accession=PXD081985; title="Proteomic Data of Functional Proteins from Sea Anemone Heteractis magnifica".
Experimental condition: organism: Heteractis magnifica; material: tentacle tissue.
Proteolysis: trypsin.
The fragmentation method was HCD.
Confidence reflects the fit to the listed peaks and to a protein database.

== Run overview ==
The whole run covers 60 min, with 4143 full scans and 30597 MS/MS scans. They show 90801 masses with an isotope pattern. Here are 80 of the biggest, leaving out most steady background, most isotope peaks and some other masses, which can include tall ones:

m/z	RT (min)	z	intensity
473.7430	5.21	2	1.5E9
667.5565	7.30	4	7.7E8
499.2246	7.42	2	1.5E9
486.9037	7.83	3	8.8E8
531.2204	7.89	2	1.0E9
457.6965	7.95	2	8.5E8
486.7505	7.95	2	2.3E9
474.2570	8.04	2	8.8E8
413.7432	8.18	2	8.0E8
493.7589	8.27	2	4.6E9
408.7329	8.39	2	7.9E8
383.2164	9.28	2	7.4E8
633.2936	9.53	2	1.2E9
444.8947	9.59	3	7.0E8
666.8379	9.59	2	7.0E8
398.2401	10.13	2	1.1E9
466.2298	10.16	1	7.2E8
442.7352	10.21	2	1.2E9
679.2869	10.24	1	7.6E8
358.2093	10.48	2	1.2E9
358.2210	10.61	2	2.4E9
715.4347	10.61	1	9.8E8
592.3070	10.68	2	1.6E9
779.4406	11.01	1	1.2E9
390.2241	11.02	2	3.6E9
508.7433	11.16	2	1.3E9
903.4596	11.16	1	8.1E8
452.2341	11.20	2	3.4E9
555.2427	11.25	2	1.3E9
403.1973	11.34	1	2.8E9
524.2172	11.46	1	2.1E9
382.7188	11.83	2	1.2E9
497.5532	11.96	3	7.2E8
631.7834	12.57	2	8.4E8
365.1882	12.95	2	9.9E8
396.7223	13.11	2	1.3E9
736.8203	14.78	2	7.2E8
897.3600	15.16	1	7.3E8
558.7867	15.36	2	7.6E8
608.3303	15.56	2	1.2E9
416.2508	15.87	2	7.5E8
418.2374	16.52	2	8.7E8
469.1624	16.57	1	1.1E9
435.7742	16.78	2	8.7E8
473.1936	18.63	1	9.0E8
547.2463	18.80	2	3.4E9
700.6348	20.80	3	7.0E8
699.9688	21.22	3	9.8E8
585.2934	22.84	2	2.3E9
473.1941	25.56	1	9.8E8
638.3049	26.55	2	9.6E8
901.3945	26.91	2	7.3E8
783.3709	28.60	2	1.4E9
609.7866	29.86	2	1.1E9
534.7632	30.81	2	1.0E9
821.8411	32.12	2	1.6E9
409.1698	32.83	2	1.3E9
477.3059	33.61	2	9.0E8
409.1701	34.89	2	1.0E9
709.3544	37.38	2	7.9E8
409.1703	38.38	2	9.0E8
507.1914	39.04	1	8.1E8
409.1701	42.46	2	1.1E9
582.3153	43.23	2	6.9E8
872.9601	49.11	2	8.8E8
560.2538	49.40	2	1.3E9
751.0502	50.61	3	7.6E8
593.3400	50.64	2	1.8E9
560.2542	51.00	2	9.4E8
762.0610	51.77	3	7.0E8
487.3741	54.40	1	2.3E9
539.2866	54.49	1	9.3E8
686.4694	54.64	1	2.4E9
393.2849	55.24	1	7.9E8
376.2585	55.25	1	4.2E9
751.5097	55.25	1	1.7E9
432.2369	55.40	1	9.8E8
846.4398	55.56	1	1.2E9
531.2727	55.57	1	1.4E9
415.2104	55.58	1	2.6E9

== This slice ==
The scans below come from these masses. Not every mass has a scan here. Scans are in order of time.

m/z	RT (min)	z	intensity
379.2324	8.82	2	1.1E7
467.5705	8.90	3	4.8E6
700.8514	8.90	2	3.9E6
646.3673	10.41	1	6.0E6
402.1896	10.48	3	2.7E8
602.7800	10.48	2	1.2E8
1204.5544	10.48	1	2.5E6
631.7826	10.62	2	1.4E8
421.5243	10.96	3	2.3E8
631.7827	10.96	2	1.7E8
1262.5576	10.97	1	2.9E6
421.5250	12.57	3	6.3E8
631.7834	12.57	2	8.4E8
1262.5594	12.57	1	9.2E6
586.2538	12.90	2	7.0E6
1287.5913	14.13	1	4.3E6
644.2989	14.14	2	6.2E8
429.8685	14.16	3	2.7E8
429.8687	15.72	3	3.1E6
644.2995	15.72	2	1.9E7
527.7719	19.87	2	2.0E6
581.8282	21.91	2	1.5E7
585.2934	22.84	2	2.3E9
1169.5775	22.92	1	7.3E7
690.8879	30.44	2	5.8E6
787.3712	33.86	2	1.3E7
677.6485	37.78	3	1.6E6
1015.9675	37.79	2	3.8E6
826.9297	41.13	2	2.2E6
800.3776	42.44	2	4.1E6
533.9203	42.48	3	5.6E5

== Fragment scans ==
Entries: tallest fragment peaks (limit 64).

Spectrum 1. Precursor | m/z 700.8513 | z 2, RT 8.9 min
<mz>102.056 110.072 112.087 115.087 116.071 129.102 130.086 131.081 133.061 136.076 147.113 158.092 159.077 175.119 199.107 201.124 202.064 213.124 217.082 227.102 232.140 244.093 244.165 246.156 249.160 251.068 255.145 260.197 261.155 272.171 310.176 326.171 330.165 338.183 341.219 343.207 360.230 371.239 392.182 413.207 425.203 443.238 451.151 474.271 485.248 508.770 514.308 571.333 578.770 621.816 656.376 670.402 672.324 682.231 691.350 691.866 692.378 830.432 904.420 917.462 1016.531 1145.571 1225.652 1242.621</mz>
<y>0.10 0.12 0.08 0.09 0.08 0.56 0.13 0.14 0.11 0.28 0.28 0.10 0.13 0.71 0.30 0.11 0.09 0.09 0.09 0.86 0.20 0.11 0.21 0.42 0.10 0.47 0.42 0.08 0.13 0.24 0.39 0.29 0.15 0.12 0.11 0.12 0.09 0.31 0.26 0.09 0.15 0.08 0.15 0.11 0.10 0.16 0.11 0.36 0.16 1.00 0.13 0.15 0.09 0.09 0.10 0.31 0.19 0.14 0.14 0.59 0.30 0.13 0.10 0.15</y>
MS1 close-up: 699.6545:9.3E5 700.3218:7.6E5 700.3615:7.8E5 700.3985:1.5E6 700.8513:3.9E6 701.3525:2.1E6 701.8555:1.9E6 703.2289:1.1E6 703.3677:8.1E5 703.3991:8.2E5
Explained peaks: 147.11 = y1; 514.31 = y4; 571.33 = y5; 670.40 = y6; 830.43 = y7; 917.46 = y8; 1016.53 = y9; 508.77 = y9^2; 1145.57 = y10; 1242.62 = y11; 621.82 = y11^2; 159.08 = b2; 129.10 = y1-18; 130.09 = y1-17; 131.08 = a2; 326.17 = int(PEV); 413.21 = int(PEVS); 102.06 = imm. E; 112.09 = imm. R-17
ID: GTPEVSC(+57.02)VGPNRK [0.99]

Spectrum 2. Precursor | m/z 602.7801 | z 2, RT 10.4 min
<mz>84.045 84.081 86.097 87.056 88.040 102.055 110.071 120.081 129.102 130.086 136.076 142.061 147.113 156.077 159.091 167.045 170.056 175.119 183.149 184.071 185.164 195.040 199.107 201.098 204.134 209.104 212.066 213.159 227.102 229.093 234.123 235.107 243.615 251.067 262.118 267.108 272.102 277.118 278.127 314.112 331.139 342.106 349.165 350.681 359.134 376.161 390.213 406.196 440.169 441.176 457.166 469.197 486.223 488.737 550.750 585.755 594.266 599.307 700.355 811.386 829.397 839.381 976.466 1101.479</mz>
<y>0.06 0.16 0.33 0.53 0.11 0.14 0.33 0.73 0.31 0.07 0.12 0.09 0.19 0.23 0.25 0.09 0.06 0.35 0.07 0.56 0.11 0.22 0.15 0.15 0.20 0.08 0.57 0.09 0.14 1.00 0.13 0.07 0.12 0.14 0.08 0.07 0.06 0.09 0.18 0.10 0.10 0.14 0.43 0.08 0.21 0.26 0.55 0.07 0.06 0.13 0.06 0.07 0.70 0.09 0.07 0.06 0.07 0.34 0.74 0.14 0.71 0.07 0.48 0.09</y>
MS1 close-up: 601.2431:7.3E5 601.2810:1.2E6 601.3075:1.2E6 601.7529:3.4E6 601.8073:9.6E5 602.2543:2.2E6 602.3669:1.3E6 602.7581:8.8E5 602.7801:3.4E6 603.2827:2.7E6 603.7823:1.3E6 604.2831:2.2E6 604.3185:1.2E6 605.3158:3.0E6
Explained peaks: 175.12 = y1; 278.13 = y2; 349.17 = y3; 486.22 = y4; 599.31 = y5; 700.36 = y6; 350.68 = y6^2; 829.40 = y7; 976.47 = y8; 488.74 = y8^2; 229.09 = b2; 376.16 = b3; 469.20 = y4-17; 811.39 = y7-18; 406.20 = y7-18^2; 212.07 = b2-17; 359.13 = b3-17; 87.06 = a1; 201.10 = a2; 594.27 = precursor-17^2; 209.10 = int(HA); 234.12 = int(NF-28); 262.12 = int(NF); 277.12 = int(FE); 84.05 = imm. E-18; 86.10 = imm. L/I; 102.06 = imm. E; 110.07 = imm. H; 120.08 = imm. F
ID: NNFETLHACR [0.99]

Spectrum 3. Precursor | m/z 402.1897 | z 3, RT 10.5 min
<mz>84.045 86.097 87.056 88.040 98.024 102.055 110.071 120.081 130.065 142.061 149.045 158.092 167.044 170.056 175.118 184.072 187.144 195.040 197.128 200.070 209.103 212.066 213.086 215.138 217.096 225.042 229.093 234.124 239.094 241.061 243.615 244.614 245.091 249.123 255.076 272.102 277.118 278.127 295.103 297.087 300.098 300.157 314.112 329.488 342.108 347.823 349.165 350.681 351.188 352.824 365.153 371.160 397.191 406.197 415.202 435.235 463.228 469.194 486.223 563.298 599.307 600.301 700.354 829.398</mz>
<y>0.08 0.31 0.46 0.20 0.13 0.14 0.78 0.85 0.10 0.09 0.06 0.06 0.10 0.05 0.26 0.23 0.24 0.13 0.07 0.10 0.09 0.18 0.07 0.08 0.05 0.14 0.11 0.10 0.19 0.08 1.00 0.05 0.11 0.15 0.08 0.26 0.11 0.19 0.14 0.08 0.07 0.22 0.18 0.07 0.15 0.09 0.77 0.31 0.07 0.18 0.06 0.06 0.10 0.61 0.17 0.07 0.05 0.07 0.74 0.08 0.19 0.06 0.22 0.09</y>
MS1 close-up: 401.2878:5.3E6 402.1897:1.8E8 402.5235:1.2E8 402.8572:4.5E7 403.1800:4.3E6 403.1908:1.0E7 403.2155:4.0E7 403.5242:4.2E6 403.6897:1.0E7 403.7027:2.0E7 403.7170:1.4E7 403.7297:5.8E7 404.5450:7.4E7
The same neutral mass as scan 2, at another charge and at about the same time. Recurring here: scan 2's y1, y2, y3, y4, y5, y6, y6^2 and y7.
Explained peaks: 175.12 = y1; 278.13 = y2; 349.17 = y3; 486.22 = y4; 243.62 = y4^2; 599.31 = y5; 300.16 = y5^2; 700.35 = y6; 350.68 = y6^2; 829.40 = y7; 415.20 = y7^2; 229.09 = b2; 158.09 = y1-17; 469.19 = y4-17; 406.20 = y7-18^2; 212.07 = b2-17; 87.06 = a1; 187.14 = int(TL-28); 197.13 = int(TL-18); 209.10 = int(HA); 215.14 = int(TL); 249.12 = int(FE-28); 277.12 = int(FE); 84.05 = imm. E-18; 86.10 = imm. L/I; 102.06 = imm. E; 110.07 = imm. H; 120.08 = imm. F
ID: NNFETLHACR [0.99]

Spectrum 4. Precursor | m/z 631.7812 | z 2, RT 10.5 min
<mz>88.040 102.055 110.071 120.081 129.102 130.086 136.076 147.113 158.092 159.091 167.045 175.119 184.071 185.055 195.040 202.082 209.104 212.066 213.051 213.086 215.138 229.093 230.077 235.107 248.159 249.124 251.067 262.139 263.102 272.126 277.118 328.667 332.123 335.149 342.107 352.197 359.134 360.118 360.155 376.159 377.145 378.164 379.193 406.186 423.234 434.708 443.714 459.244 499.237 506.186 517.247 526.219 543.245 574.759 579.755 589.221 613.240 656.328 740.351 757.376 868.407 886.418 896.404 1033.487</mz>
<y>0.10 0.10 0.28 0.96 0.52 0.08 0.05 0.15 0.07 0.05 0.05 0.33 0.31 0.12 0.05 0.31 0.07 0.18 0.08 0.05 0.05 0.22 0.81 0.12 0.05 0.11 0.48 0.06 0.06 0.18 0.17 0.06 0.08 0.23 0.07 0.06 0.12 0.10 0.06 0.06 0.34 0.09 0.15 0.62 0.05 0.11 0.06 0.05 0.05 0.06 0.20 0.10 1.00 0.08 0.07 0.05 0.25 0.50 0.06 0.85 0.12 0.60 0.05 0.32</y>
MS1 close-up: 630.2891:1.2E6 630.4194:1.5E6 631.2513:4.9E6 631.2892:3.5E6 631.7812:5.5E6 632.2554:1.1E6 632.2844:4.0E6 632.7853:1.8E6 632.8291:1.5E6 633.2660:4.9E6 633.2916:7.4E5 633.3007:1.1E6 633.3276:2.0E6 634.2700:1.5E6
Explained peaks: 175.12 = y1; 335.15 = y2; 406.19 = y3; 543.25 = y4; 656.33 = y5; 328.67 = y5^2; 757.38 = y6; 379.19 = y6^2; 886.42 = y7; 443.71 = y7^2; 1033.49 = y8; 517.25 = y8^2; 574.76 = y9^2; 230.08 = b2; 377.15 = b3; 506.19 = b4; 158.09 = y1-17; 526.22 = y4-17; 740.35 = y6-17; 868.41 = y7-18; 434.71 = y7-18^2; 212.07 = b2-18; 213.05 = b2-17; 359.13 = b3-18; 360.12 = b3-17; 589.22 = b5-18; 202.08 = a2; 209.10 = int(HA); 215.14 = int(TL); 235.11 = int(N(+0.98)F-28); 249.12 = int(FE-28); 263.10 = int(N(+0.98)F); 277.12 = int(FE); 352.20 = int(TLH); 360.16 = int(FET-18); 378.16 = int(FET); 423.23 = int(TLHA); 102.06 = imm. E; 110.07 = imm. H; 120.08 = imm. F
ID: NN(+0.98)FETLHAC(+57.02)R [0.60] or N(+0.98)NFETLHAC(+57.02)R [0.35]
These differ only in where the modification sits.

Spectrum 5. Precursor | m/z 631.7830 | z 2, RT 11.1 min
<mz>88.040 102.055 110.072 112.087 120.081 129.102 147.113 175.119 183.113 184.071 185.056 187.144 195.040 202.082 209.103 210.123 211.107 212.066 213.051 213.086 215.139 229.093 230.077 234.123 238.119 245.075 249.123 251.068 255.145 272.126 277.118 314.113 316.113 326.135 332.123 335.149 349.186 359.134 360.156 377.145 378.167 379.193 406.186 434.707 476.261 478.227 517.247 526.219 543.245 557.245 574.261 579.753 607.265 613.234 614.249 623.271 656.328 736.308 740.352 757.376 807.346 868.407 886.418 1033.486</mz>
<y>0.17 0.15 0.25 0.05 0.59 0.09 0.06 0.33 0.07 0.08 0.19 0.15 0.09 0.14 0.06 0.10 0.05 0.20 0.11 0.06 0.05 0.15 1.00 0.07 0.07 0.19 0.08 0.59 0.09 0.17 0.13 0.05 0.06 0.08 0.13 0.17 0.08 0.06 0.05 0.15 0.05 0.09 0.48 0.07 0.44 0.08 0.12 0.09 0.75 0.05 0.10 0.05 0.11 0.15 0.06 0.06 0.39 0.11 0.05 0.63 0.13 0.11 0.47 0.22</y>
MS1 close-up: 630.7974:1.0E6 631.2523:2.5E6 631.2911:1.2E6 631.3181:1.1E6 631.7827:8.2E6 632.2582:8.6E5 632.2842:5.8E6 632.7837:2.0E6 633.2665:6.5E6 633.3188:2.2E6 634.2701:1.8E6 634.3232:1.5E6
Explained peaks: 175.12 = y1; 335.15 = y2; 406.19 = y3; 543.25 = y4; 656.33 = y5; 757.38 = y6; 379.19 = y6^2; 886.42 = y7; 1033.49 = y8; 517.25 = y8^2; 230.08 = b2; 377.15 = b3; 526.22 = y4-17; 740.35 = y6-17; 868.41 = y7-18; 434.71 = y7-18^2; 212.07 = b2-18; 213.05 = b2-17; 359.13 = b3-18; 88.04 = a1; 202.08 = a2; 623.27 = precursor-17^2; 187.14 = int(TL-28); 209.10 = int(HA); 215.14 = int(TL); 249.12 = int(FE-28); 277.12 = int(FE); 360.16 = int(FET-18); 378.17 = int(FET); 102.06 = imm. E; 110.07 = imm. H; 112.09 = imm. R-17; 120.08 = imm. F
ID: N(+0.98)NFETLHAC(+57.02)R [0.90] or NN(+0.98)FETLHAC(+57.02)R [0.10]
These differ only in where the modification sits.

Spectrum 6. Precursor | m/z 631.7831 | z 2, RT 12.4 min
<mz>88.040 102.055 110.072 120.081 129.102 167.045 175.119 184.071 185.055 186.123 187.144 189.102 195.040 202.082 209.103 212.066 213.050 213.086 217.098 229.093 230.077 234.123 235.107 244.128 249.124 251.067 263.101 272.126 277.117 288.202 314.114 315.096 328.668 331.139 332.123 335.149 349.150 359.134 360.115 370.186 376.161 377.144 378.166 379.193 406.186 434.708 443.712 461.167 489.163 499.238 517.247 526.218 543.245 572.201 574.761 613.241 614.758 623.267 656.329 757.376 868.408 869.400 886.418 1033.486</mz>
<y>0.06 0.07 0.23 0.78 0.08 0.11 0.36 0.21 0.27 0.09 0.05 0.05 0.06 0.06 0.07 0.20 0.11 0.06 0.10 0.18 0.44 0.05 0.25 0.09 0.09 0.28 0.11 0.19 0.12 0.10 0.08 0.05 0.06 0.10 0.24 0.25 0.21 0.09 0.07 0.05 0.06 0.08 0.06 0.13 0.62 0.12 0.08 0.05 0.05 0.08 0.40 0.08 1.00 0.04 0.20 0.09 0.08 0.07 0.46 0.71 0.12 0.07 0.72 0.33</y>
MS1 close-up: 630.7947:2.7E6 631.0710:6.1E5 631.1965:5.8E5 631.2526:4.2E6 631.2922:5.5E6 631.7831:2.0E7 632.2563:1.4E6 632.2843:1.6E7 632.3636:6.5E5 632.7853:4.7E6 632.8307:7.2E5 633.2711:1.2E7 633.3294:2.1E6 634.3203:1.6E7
Same precursor as scan 5. A modification may sit on another residue here, which would move the fragments between the two sites. The peaks in common include scan 5's y3, y4, y5, y6, y6^2, y7, y8 and y8^2.
Explained peaks: 175.12 = y1; 335.15 = y2; 406.19 = y3; 543.25 = y4; 656.33 = y5; 328.67 = y5^2; 757.38 = y6; 379.19 = y6^2; 886.42 = y7; 443.71 = y7^2; 1033.49 = y8; 517.25 = y8^2; 574.76 = y9^2; 230.08 = b2; 377.14 = b3; 526.22 = y4-17; 370.19 = y6-18^2; 868.41 = y7-18; 869.40 = y7-17; 434.71 = y7-18^2; 212.07 = b2-18; 213.05 = b2-17; 359.13 = b3-18; 360.12 = b3-17; 489.16 = b4-17; 202.08 = a2; 349.15 = a3; 623.27 = precursor-17^2; 209.10 = int(HA); 235.11 = int(N(+0.98)F-28); 249.12 = int(FE-28); 263.10 = int(N(+0.98)F); 277.12 = int(FE); 378.17 = int(FET); 102.06 = imm. E; 110.07 = imm. H; 120.08 = imm. F
ID: NN(+0.98)FETLHAC(+57.02)R [0.95] or N(+0.98)NFETLHAC(+57.02)R [0.05]
These differ only in where the modification sits.

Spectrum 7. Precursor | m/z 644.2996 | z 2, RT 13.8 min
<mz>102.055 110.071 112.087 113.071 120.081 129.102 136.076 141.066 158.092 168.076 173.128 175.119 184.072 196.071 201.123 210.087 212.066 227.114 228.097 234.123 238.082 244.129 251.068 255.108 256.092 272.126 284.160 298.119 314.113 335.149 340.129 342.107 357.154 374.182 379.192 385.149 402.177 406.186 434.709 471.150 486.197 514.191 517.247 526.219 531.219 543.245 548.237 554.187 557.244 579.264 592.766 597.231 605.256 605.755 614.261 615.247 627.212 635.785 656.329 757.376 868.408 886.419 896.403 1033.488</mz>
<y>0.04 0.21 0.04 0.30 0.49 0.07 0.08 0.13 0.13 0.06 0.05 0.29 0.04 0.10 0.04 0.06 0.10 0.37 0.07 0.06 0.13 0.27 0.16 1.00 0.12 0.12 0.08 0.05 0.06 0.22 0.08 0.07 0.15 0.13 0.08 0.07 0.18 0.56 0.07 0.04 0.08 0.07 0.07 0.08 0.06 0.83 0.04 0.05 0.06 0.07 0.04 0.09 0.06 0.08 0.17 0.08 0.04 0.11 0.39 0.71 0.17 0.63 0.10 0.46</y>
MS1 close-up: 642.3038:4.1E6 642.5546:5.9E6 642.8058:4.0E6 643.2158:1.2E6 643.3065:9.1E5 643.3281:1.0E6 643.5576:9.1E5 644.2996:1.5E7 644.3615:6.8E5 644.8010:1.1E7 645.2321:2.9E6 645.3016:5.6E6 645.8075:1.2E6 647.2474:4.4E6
Compared with scan 6, this peptide measures about 25.03 Da heavier. Recurring here: scan 6's y3, y4, y5, y6, y6^2, y7, y8 and y8^2. Moved by the same mass: scan 6's b2 to 255.11, b3 to 402.18.
Explained peaks: 175.12 = y1; 335.15 = y2; 406.19 = y3; 543.25 = y4; 656.33 = y5; 757.38 = y6; 379.19 = y6^2; 886.42 = y7; 1033.49 = y8; 517.25 = y8^2; 141.07 = b1; 255.11 = b2; 402.18 = b3; 531.22 = b4; 557.24 = b9^2; 158.09 = y1-17; 526.22 = y4-17; 868.41 = y7-18; 434.71 = y7-18^2; 238.08 = b2-17; 385.15 = b3-17; 514.19 = b4-17; 614.26 = b5-18; 548.24 = b9-18^2; 113.07 = a1; 227.11 = a2; 374.18 = a3; 635.79 = precursor-17^2; 102.06 = imm. E; 110.07 = imm. H; 112.09 = imm. R-17; 120.08 = imm. F
ID: (+26.02)-NNFETLHAC(+57.02)R [0.85]

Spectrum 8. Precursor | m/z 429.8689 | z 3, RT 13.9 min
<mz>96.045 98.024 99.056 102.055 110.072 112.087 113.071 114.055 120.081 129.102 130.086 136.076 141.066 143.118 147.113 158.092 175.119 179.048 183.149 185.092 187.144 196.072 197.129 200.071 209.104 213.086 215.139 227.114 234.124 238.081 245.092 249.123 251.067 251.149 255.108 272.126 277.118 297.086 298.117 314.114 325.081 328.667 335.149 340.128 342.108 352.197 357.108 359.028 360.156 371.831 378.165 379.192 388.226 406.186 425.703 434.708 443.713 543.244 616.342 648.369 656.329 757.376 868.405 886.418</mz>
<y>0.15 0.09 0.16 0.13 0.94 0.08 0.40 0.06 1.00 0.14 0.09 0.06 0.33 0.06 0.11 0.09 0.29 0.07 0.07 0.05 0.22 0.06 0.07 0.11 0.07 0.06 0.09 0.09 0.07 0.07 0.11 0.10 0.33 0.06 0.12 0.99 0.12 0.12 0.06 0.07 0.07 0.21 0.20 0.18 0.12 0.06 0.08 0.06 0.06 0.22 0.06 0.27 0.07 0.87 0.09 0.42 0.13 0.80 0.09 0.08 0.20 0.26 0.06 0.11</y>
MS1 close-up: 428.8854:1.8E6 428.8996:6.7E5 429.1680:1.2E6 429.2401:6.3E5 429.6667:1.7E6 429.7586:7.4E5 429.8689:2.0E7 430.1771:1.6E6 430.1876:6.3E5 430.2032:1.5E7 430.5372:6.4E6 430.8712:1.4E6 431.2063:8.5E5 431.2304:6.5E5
Same neutral mass as scan 7, at another charge and at about the same time. Shared peaks include scan 7's y1, y2, y3, y4, y5, y6, y6^2 and y7.
Explained peaks: 175.12 = y1; 335.15 = y2; 406.19 = y3; 543.24 = y4; 272.13 = y4^2; 656.33 = y5; 328.67 = y5^2; 757.38 = y6; 379.19 = y6^2; 886.42 = y7; 443.71 = y7^2; 141.07 = b1; 255.11 = b2; 158.09 = y1-17; 868.41 = y7-18; 434.71 = y7-18^2; 238.08 = b2-17; 113.07 = a1; 227.11 = a2; 187.14 = int(TL-28); 197.13 = int(TL-18); 209.10 = int(HA); 215.14 = int(TL); 249.12 = int(FE-28); 251.15 = int(LH); 277.12 = int(FE); 352.20 = int(TLH); 360.16 = int(FET-18); 378.17 = int(FET); 102.06 = imm. E; 110.07 = imm. H; 112.09 = imm. R-17; 120.08 = imm. F
ID: (+26.02)-NNFETLHAC(+57.02)R [0.85]

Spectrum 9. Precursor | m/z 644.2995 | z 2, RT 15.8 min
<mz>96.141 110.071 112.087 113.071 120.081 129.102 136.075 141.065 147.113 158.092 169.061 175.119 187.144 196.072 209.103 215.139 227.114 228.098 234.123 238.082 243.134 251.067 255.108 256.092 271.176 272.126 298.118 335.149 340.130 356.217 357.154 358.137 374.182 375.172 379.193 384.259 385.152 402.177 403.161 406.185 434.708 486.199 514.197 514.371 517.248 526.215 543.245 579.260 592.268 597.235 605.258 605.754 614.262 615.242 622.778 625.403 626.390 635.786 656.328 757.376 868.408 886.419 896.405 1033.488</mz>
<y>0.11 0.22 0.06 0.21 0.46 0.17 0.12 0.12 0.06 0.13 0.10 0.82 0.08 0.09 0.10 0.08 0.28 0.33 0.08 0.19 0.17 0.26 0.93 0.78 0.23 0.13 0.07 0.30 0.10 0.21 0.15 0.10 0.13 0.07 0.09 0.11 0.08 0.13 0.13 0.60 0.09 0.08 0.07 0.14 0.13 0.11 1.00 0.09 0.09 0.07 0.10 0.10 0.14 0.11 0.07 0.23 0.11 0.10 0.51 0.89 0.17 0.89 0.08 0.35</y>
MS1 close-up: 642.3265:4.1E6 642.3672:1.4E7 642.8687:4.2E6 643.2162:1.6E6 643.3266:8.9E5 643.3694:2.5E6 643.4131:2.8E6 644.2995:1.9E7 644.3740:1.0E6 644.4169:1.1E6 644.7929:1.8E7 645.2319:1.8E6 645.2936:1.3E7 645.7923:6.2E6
Same precursor as scan 7, but 2 min later. Recurring here: that scan's y3, y4, y5, y6, y6^2, y7, y8 and y8^2.
Explained peaks: 175.12 = y1; 335.15 = y2; 406.19 = y3; 543.25 = y4; 656.33 = y5; 757.38 = y6; 379.19 = y6^2; 886.42 = y7; 1033.49 = y8; 517.25 = y8^2; 141.07 = b1; 255.11 = b2; 402.18 = b3; 158.09 = y1-17; 526.22 = y4-17; 868.41 = y7-18; 434.71 = y7-18^2; 238.08 = b2-17; 385.15 = b3-17; 514.20 = b4-17; 614.26 = b5-18; 615.24 = b5-17; 113.07 = a1; 227.11 = a2; 374.18 = a3; 635.79 = precursor-17^2; 187.14 = int(TL-28); 209.10 = int(HA); 215.14 = int(TL); 110.07 = imm. H; 112.09 = imm. R-17; 120.08 = imm. F
ID: (+26.02)-NNFETLHAC(+57.02)R [0.85]

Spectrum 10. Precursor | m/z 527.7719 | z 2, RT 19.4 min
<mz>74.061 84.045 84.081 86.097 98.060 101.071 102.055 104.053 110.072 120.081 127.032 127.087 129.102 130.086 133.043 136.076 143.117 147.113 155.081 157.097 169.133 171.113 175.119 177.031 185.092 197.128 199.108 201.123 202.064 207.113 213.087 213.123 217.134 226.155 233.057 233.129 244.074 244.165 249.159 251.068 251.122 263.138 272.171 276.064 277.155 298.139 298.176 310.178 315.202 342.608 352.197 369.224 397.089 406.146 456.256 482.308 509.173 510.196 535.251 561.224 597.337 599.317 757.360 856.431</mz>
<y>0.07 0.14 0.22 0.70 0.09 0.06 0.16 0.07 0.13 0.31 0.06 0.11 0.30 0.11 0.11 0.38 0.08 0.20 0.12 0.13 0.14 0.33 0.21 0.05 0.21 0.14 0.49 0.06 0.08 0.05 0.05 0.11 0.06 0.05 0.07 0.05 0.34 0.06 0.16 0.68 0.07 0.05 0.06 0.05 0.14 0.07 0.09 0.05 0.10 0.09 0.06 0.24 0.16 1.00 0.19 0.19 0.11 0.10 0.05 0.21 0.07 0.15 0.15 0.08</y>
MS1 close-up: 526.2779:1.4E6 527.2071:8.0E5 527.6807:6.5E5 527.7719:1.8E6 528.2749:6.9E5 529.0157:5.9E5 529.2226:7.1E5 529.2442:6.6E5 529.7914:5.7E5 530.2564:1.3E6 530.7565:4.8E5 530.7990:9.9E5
Explained peaks: 175.12 = y1; 272.17 = y2; 369.22 = y3; 482.31 = y4; 597.34 = y5; 757.36 = y6; 856.43 = y7; 199.11 = b2; 298.18 = b3; 352.20 = y3-17; 171.11 = a2; 74.06 = imm. T; 86.10 = imm. L/I; 133.04 = imm. C(cam)
ID: (+26.02)-TAVC(+57.02)DIPPR [0.70]

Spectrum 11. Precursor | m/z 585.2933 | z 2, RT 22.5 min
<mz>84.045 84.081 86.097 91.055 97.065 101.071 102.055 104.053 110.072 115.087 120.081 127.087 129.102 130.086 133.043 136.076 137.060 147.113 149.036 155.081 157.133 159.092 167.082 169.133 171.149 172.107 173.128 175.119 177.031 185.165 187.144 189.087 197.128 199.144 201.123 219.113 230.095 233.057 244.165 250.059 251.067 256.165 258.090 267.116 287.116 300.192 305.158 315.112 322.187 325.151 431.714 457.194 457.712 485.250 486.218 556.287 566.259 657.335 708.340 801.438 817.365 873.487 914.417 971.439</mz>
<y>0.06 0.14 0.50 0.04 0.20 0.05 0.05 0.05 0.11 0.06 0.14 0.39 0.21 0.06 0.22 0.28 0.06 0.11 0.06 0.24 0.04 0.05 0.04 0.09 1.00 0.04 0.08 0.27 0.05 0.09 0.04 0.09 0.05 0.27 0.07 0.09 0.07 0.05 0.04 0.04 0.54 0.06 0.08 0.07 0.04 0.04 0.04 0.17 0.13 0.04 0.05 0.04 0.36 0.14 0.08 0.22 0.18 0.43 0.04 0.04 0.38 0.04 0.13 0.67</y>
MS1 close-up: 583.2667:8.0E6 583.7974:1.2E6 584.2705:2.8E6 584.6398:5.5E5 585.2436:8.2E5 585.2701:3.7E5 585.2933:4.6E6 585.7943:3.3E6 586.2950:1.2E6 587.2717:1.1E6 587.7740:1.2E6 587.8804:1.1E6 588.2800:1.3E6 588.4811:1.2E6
Explained peaks: 175.12 = y1; 322.19 = y2; 485.25 = y3; 556.29 = y4; 657.34 = y5; 817.37 = y6; 914.42 = y7; 457.71 = y7^2; 971.44 = y8; 486.22 = y8^2; 199.14 = b2; 256.17 = b3; 305.16 = y2-17; 171.15 = a2; 127.09 = int(GP-28); 155.08 = int(GP); 230.10 = int(PC(+57.02)-28); 258.09 = int(PC(+57.02)); 315.11 = int(GPC(+57.02)); 120.08 = imm. F; 133.04 = imm. C(cam); 136.08 = imm. Y
ID: VVGPC(+57.02)TAYFR [0.99]

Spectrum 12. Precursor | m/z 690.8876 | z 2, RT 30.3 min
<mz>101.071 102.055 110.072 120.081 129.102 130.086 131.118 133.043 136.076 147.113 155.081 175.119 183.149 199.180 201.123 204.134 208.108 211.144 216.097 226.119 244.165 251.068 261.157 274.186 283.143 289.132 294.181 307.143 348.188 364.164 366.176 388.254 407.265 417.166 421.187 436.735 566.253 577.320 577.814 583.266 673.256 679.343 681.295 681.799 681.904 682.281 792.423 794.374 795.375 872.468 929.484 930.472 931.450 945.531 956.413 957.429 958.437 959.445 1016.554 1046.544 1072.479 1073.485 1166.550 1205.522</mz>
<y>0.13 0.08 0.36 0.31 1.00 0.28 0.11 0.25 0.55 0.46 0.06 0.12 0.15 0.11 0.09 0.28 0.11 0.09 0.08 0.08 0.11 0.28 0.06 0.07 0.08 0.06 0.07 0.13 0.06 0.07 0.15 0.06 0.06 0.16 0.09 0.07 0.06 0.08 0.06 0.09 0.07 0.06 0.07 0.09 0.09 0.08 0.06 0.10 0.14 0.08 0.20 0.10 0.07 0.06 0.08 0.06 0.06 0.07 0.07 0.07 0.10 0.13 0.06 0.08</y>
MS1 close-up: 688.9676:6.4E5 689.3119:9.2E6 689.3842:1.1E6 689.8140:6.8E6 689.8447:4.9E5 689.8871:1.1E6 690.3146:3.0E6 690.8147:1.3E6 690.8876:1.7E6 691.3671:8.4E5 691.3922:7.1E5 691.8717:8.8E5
Explained peaks: 147.11 = y1; 204.13 = y2; 388.25 = y4; 872.47 = y8; 436.74 = y8^2; 929.48 = y9; 226.12 = b2; 129.10 = y1-18; 130.09 = y1-17; 208.11 = b2-18; 1046.54 = b10-18; 101.07 = a1; 133.04 = imm. C(cam)
ID: QPIIGPC(+57.02)VQAIGK [0.99]

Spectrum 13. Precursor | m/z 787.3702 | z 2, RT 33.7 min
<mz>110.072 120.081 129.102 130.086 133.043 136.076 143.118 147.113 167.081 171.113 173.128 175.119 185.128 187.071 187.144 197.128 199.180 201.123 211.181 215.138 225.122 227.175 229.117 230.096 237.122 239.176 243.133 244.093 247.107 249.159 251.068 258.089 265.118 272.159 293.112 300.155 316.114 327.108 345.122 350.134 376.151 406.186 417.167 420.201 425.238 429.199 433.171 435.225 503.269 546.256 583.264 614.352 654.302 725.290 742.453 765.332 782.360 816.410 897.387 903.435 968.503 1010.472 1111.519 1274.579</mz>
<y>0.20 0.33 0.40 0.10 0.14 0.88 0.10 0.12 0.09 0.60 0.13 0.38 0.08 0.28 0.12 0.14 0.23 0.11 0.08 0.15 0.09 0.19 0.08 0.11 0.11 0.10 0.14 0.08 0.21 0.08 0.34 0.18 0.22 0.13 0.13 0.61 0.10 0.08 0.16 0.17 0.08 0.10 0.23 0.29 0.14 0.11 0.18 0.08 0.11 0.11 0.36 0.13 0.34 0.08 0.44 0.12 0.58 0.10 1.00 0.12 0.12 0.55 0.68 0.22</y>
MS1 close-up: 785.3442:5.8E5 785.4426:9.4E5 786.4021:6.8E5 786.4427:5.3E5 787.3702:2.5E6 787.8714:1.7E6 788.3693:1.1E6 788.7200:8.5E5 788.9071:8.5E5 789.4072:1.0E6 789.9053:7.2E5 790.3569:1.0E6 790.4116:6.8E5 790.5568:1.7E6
Explained peaks: 175.12 = y1; 420.20 = y4; 583.26 = y5; 654.30 = y6; 782.36 = y7; 897.39 = y8; 1010.47 = y9; 1111.52 = y10; 1274.58 = y11; 171.11 = b2; 300.16 = b3; 765.33 = y7-17; 546.26 = b5-18; 143.12 = a2; 272.16 = a3; 187.07 = int(GE); 187.14 = int(TI-28); 197.13 = int(TI-18); 201.12 = int(ID-28); 215.14 = int(TI); 229.12 = int(ID); 237.12 = int(YT-28); 244.09 = int(DQ); 247.11 = int(YT-18); 265.12 = int(YT); 293.11 = int(EY); 350.13 = int(GEY); 136.08 = imm. Y
ID: LGEYTIDQAYGGMR [0.99]

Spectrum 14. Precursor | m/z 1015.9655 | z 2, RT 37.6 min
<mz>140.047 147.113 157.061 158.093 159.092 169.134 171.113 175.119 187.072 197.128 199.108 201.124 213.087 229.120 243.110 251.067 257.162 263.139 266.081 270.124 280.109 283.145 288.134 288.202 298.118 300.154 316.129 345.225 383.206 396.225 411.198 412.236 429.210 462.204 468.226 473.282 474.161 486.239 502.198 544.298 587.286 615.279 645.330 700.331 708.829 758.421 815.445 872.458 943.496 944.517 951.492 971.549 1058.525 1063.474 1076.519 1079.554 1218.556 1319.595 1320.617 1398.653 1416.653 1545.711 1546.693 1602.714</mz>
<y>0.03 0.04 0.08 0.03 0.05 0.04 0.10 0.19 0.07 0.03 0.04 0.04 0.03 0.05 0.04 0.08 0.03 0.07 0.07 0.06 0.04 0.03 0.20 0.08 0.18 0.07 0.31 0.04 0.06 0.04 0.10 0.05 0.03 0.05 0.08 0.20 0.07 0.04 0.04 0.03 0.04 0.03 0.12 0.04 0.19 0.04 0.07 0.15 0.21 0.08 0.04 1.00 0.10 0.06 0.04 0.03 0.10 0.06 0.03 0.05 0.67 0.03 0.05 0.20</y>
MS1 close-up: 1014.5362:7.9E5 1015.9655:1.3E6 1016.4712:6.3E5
Explained peaks: 175.12 = y1; 345.23 = y3; 473.28 = y4; 645.33 = y6; 758.42 = y7; 815.45 = y8; 872.46 = y9; 943.50 = y10; 1058.53 = y11; 1218.56 = y12; 1319.60 = y13; 1416.65 = y14; 708.83 = y14^2; 1545.71 = y15; 1602.71 = y16; 316.13 = b2; 429.21 = b3; 486.24 = b4; 615.28 = b5; 158.09 = y1-17; 257.16 = y2-17; 1398.65 = y14-18; 298.12 = b2-18; 411.20 = b3-18; 468.23 = b4-18; 288.13 = a2; 587.29 = a5; 171.11 = int(IG); 187.07 = int(GE); 199.11 = int(PT); 300.15 = int(IGE); 159.09 = imm. W
ID: EWIGEPTC(+57.02)DAGGLGDQAVR [0.99]

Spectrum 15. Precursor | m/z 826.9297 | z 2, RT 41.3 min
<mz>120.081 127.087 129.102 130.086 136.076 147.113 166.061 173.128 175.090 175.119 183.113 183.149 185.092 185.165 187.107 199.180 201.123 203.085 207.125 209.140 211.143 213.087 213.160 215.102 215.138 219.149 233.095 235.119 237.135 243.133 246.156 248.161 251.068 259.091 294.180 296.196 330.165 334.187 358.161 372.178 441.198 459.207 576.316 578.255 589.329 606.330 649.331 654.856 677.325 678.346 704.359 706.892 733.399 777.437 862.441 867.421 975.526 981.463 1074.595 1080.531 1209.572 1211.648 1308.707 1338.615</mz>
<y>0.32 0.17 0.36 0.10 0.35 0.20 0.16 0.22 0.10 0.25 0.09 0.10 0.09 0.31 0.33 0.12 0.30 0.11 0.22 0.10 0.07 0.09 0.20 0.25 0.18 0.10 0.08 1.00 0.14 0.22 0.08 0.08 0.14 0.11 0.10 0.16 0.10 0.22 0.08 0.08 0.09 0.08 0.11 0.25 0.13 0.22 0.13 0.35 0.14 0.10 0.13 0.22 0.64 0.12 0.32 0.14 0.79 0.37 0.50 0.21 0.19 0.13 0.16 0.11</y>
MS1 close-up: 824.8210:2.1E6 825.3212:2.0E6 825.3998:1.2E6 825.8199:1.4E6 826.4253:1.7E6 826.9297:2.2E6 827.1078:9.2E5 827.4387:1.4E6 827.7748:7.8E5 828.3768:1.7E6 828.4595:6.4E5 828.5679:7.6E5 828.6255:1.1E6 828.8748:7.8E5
Explained peaks: 175.12 = y1; 733.40 = y7; 862.44 = y8; 975.53 = y9; 1074.60 = y10; 1211.65 = y11; 606.33 = y11^2; 1308.71 = y12; 654.86 = y12^2; 215.10 = b2; 441.20 = b4; 578.26 = b5; 677.33 = b6; 187.11 = a2; 649.33 = a6; 334.19 = int(PHV); 576.32 = int(PHVIE); 120.08 = imm. F
ID: DVEPHVIEPSFGIGR selected as M+1 [0.99]

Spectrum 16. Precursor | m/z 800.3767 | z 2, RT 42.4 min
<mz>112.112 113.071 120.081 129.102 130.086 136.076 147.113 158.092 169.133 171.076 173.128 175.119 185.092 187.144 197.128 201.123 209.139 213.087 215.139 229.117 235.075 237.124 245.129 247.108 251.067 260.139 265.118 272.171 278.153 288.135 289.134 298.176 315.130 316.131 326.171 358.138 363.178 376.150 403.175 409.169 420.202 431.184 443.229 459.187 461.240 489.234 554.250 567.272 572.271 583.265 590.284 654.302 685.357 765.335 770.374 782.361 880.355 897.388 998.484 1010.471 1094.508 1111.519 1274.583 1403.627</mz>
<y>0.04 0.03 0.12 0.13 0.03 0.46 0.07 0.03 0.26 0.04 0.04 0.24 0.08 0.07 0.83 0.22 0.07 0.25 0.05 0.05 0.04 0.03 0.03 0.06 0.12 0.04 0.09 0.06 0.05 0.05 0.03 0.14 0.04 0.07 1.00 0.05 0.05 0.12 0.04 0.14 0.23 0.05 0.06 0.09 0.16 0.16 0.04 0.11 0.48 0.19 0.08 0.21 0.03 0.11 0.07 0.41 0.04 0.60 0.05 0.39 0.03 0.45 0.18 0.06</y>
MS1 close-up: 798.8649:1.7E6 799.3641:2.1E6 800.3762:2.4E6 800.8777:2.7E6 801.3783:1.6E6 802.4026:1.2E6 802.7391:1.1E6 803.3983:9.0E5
Relative to scan 13, the neutral mass is about 26.01 Da heavier. The peaks in common include that scan's y4, y5, y6, y7, y8, y9, y10 and y11. Moved by the same mass: scan 13's b2 to 197.13, b3 to 326.17.
Explained peaks: 175.12 = y1; 363.18 = y3; 420.20 = y4; 583.27 = y5; 654.30 = y6; 782.36 = y7; 897.39 = y8; 1010.47 = y9; 1111.52 = y10; 1274.58 = y11; 1403.63 = y12; 197.13 = b2; 326.17 = b3; 489.23 = b4; 590.28 = b5; 158.09 = y1-17; 289.13 = y2-17; 403.18 = y4-17; 765.34 = y7-17; 880.36 = y8-17; 572.27 = b5-18; 685.36 = b6-18; 112.11 = a1; 169.13 = a2; 298.18 = a3; 461.24 = a4; 187.14 = int(TI-28); 201.12 = int(ID-28); 215.14 = int(TI); 229.12 = int(ID); 237.12 = int(YT-28); 247.11 = int(YT-18); 265.12 = int(YT); 315.13 = int(DQA); 136.08 = imm. Y
ID: (+26.02)-LGEYTIDQAYGGMR [0.90]

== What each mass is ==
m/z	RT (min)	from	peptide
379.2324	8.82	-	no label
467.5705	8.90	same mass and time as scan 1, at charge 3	GTPEVSC(+57.02)VGPNRK
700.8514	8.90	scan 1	GTPEVSC(+57.02)VGPNRK
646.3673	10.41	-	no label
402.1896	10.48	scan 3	NNFETLHACR
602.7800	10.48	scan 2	NNFETLHACR
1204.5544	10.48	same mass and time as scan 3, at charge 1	NNFETLHACR
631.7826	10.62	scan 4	NN(+0.98)FETLHAC(+57.02)R (site uncertain)
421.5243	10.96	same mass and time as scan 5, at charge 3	N(+0.98)NFETLHAC(+57.02)R (site uncertain)
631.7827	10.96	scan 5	N(+0.98)NFETLHAC(+57.02)R (site uncertain)
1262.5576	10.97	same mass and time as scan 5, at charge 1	N(+0.98)NFETLHAC(+57.02)R (site uncertain)
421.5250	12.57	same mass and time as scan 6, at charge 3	NN(+0.98)FETLHAC(+57.02)R (site uncertain)
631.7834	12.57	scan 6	NN(+0.98)FETLHAC(+57.02)R (site uncertain)
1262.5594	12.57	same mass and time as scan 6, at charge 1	NN(+0.98)FETLHAC(+57.02)R (site uncertain)
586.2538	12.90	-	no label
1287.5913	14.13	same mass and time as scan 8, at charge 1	(+26.02)-NNFETLHAC(+57.02)R
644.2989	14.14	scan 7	(+26.02)-NNFETLHAC(+57.02)R
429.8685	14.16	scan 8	(+26.02)-NNFETLHAC(+57.02)R
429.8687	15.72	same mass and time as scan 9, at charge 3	(+26.02)-NNFETLHAC(+57.02)R
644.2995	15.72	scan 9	(+26.02)-NNFETLHAC(+57.02)R
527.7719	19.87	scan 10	(+26.02)-TAVC(+57.02)DIPPR (uncertain)
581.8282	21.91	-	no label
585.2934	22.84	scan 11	VVGPC(+57.02)TAYFR
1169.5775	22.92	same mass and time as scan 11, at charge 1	VVGPC(+57.02)TAYFR
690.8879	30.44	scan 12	QPIIGPC(+57.02)VQAIGK
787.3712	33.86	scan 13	LGEYTIDQAYGGMR
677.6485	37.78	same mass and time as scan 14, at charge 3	EWIGEPTC(+57.02)DAGGLGDQAVR
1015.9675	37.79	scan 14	EWIGEPTC(+57.02)DAGGLGDQAVR
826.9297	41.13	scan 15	DVEPHVIEPSFGIGR selected as M+1
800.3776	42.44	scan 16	(+26.02)-LGEYTIDQAYGGMR
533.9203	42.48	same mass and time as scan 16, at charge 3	(+26.02)-LGEYTIDQAYGGMR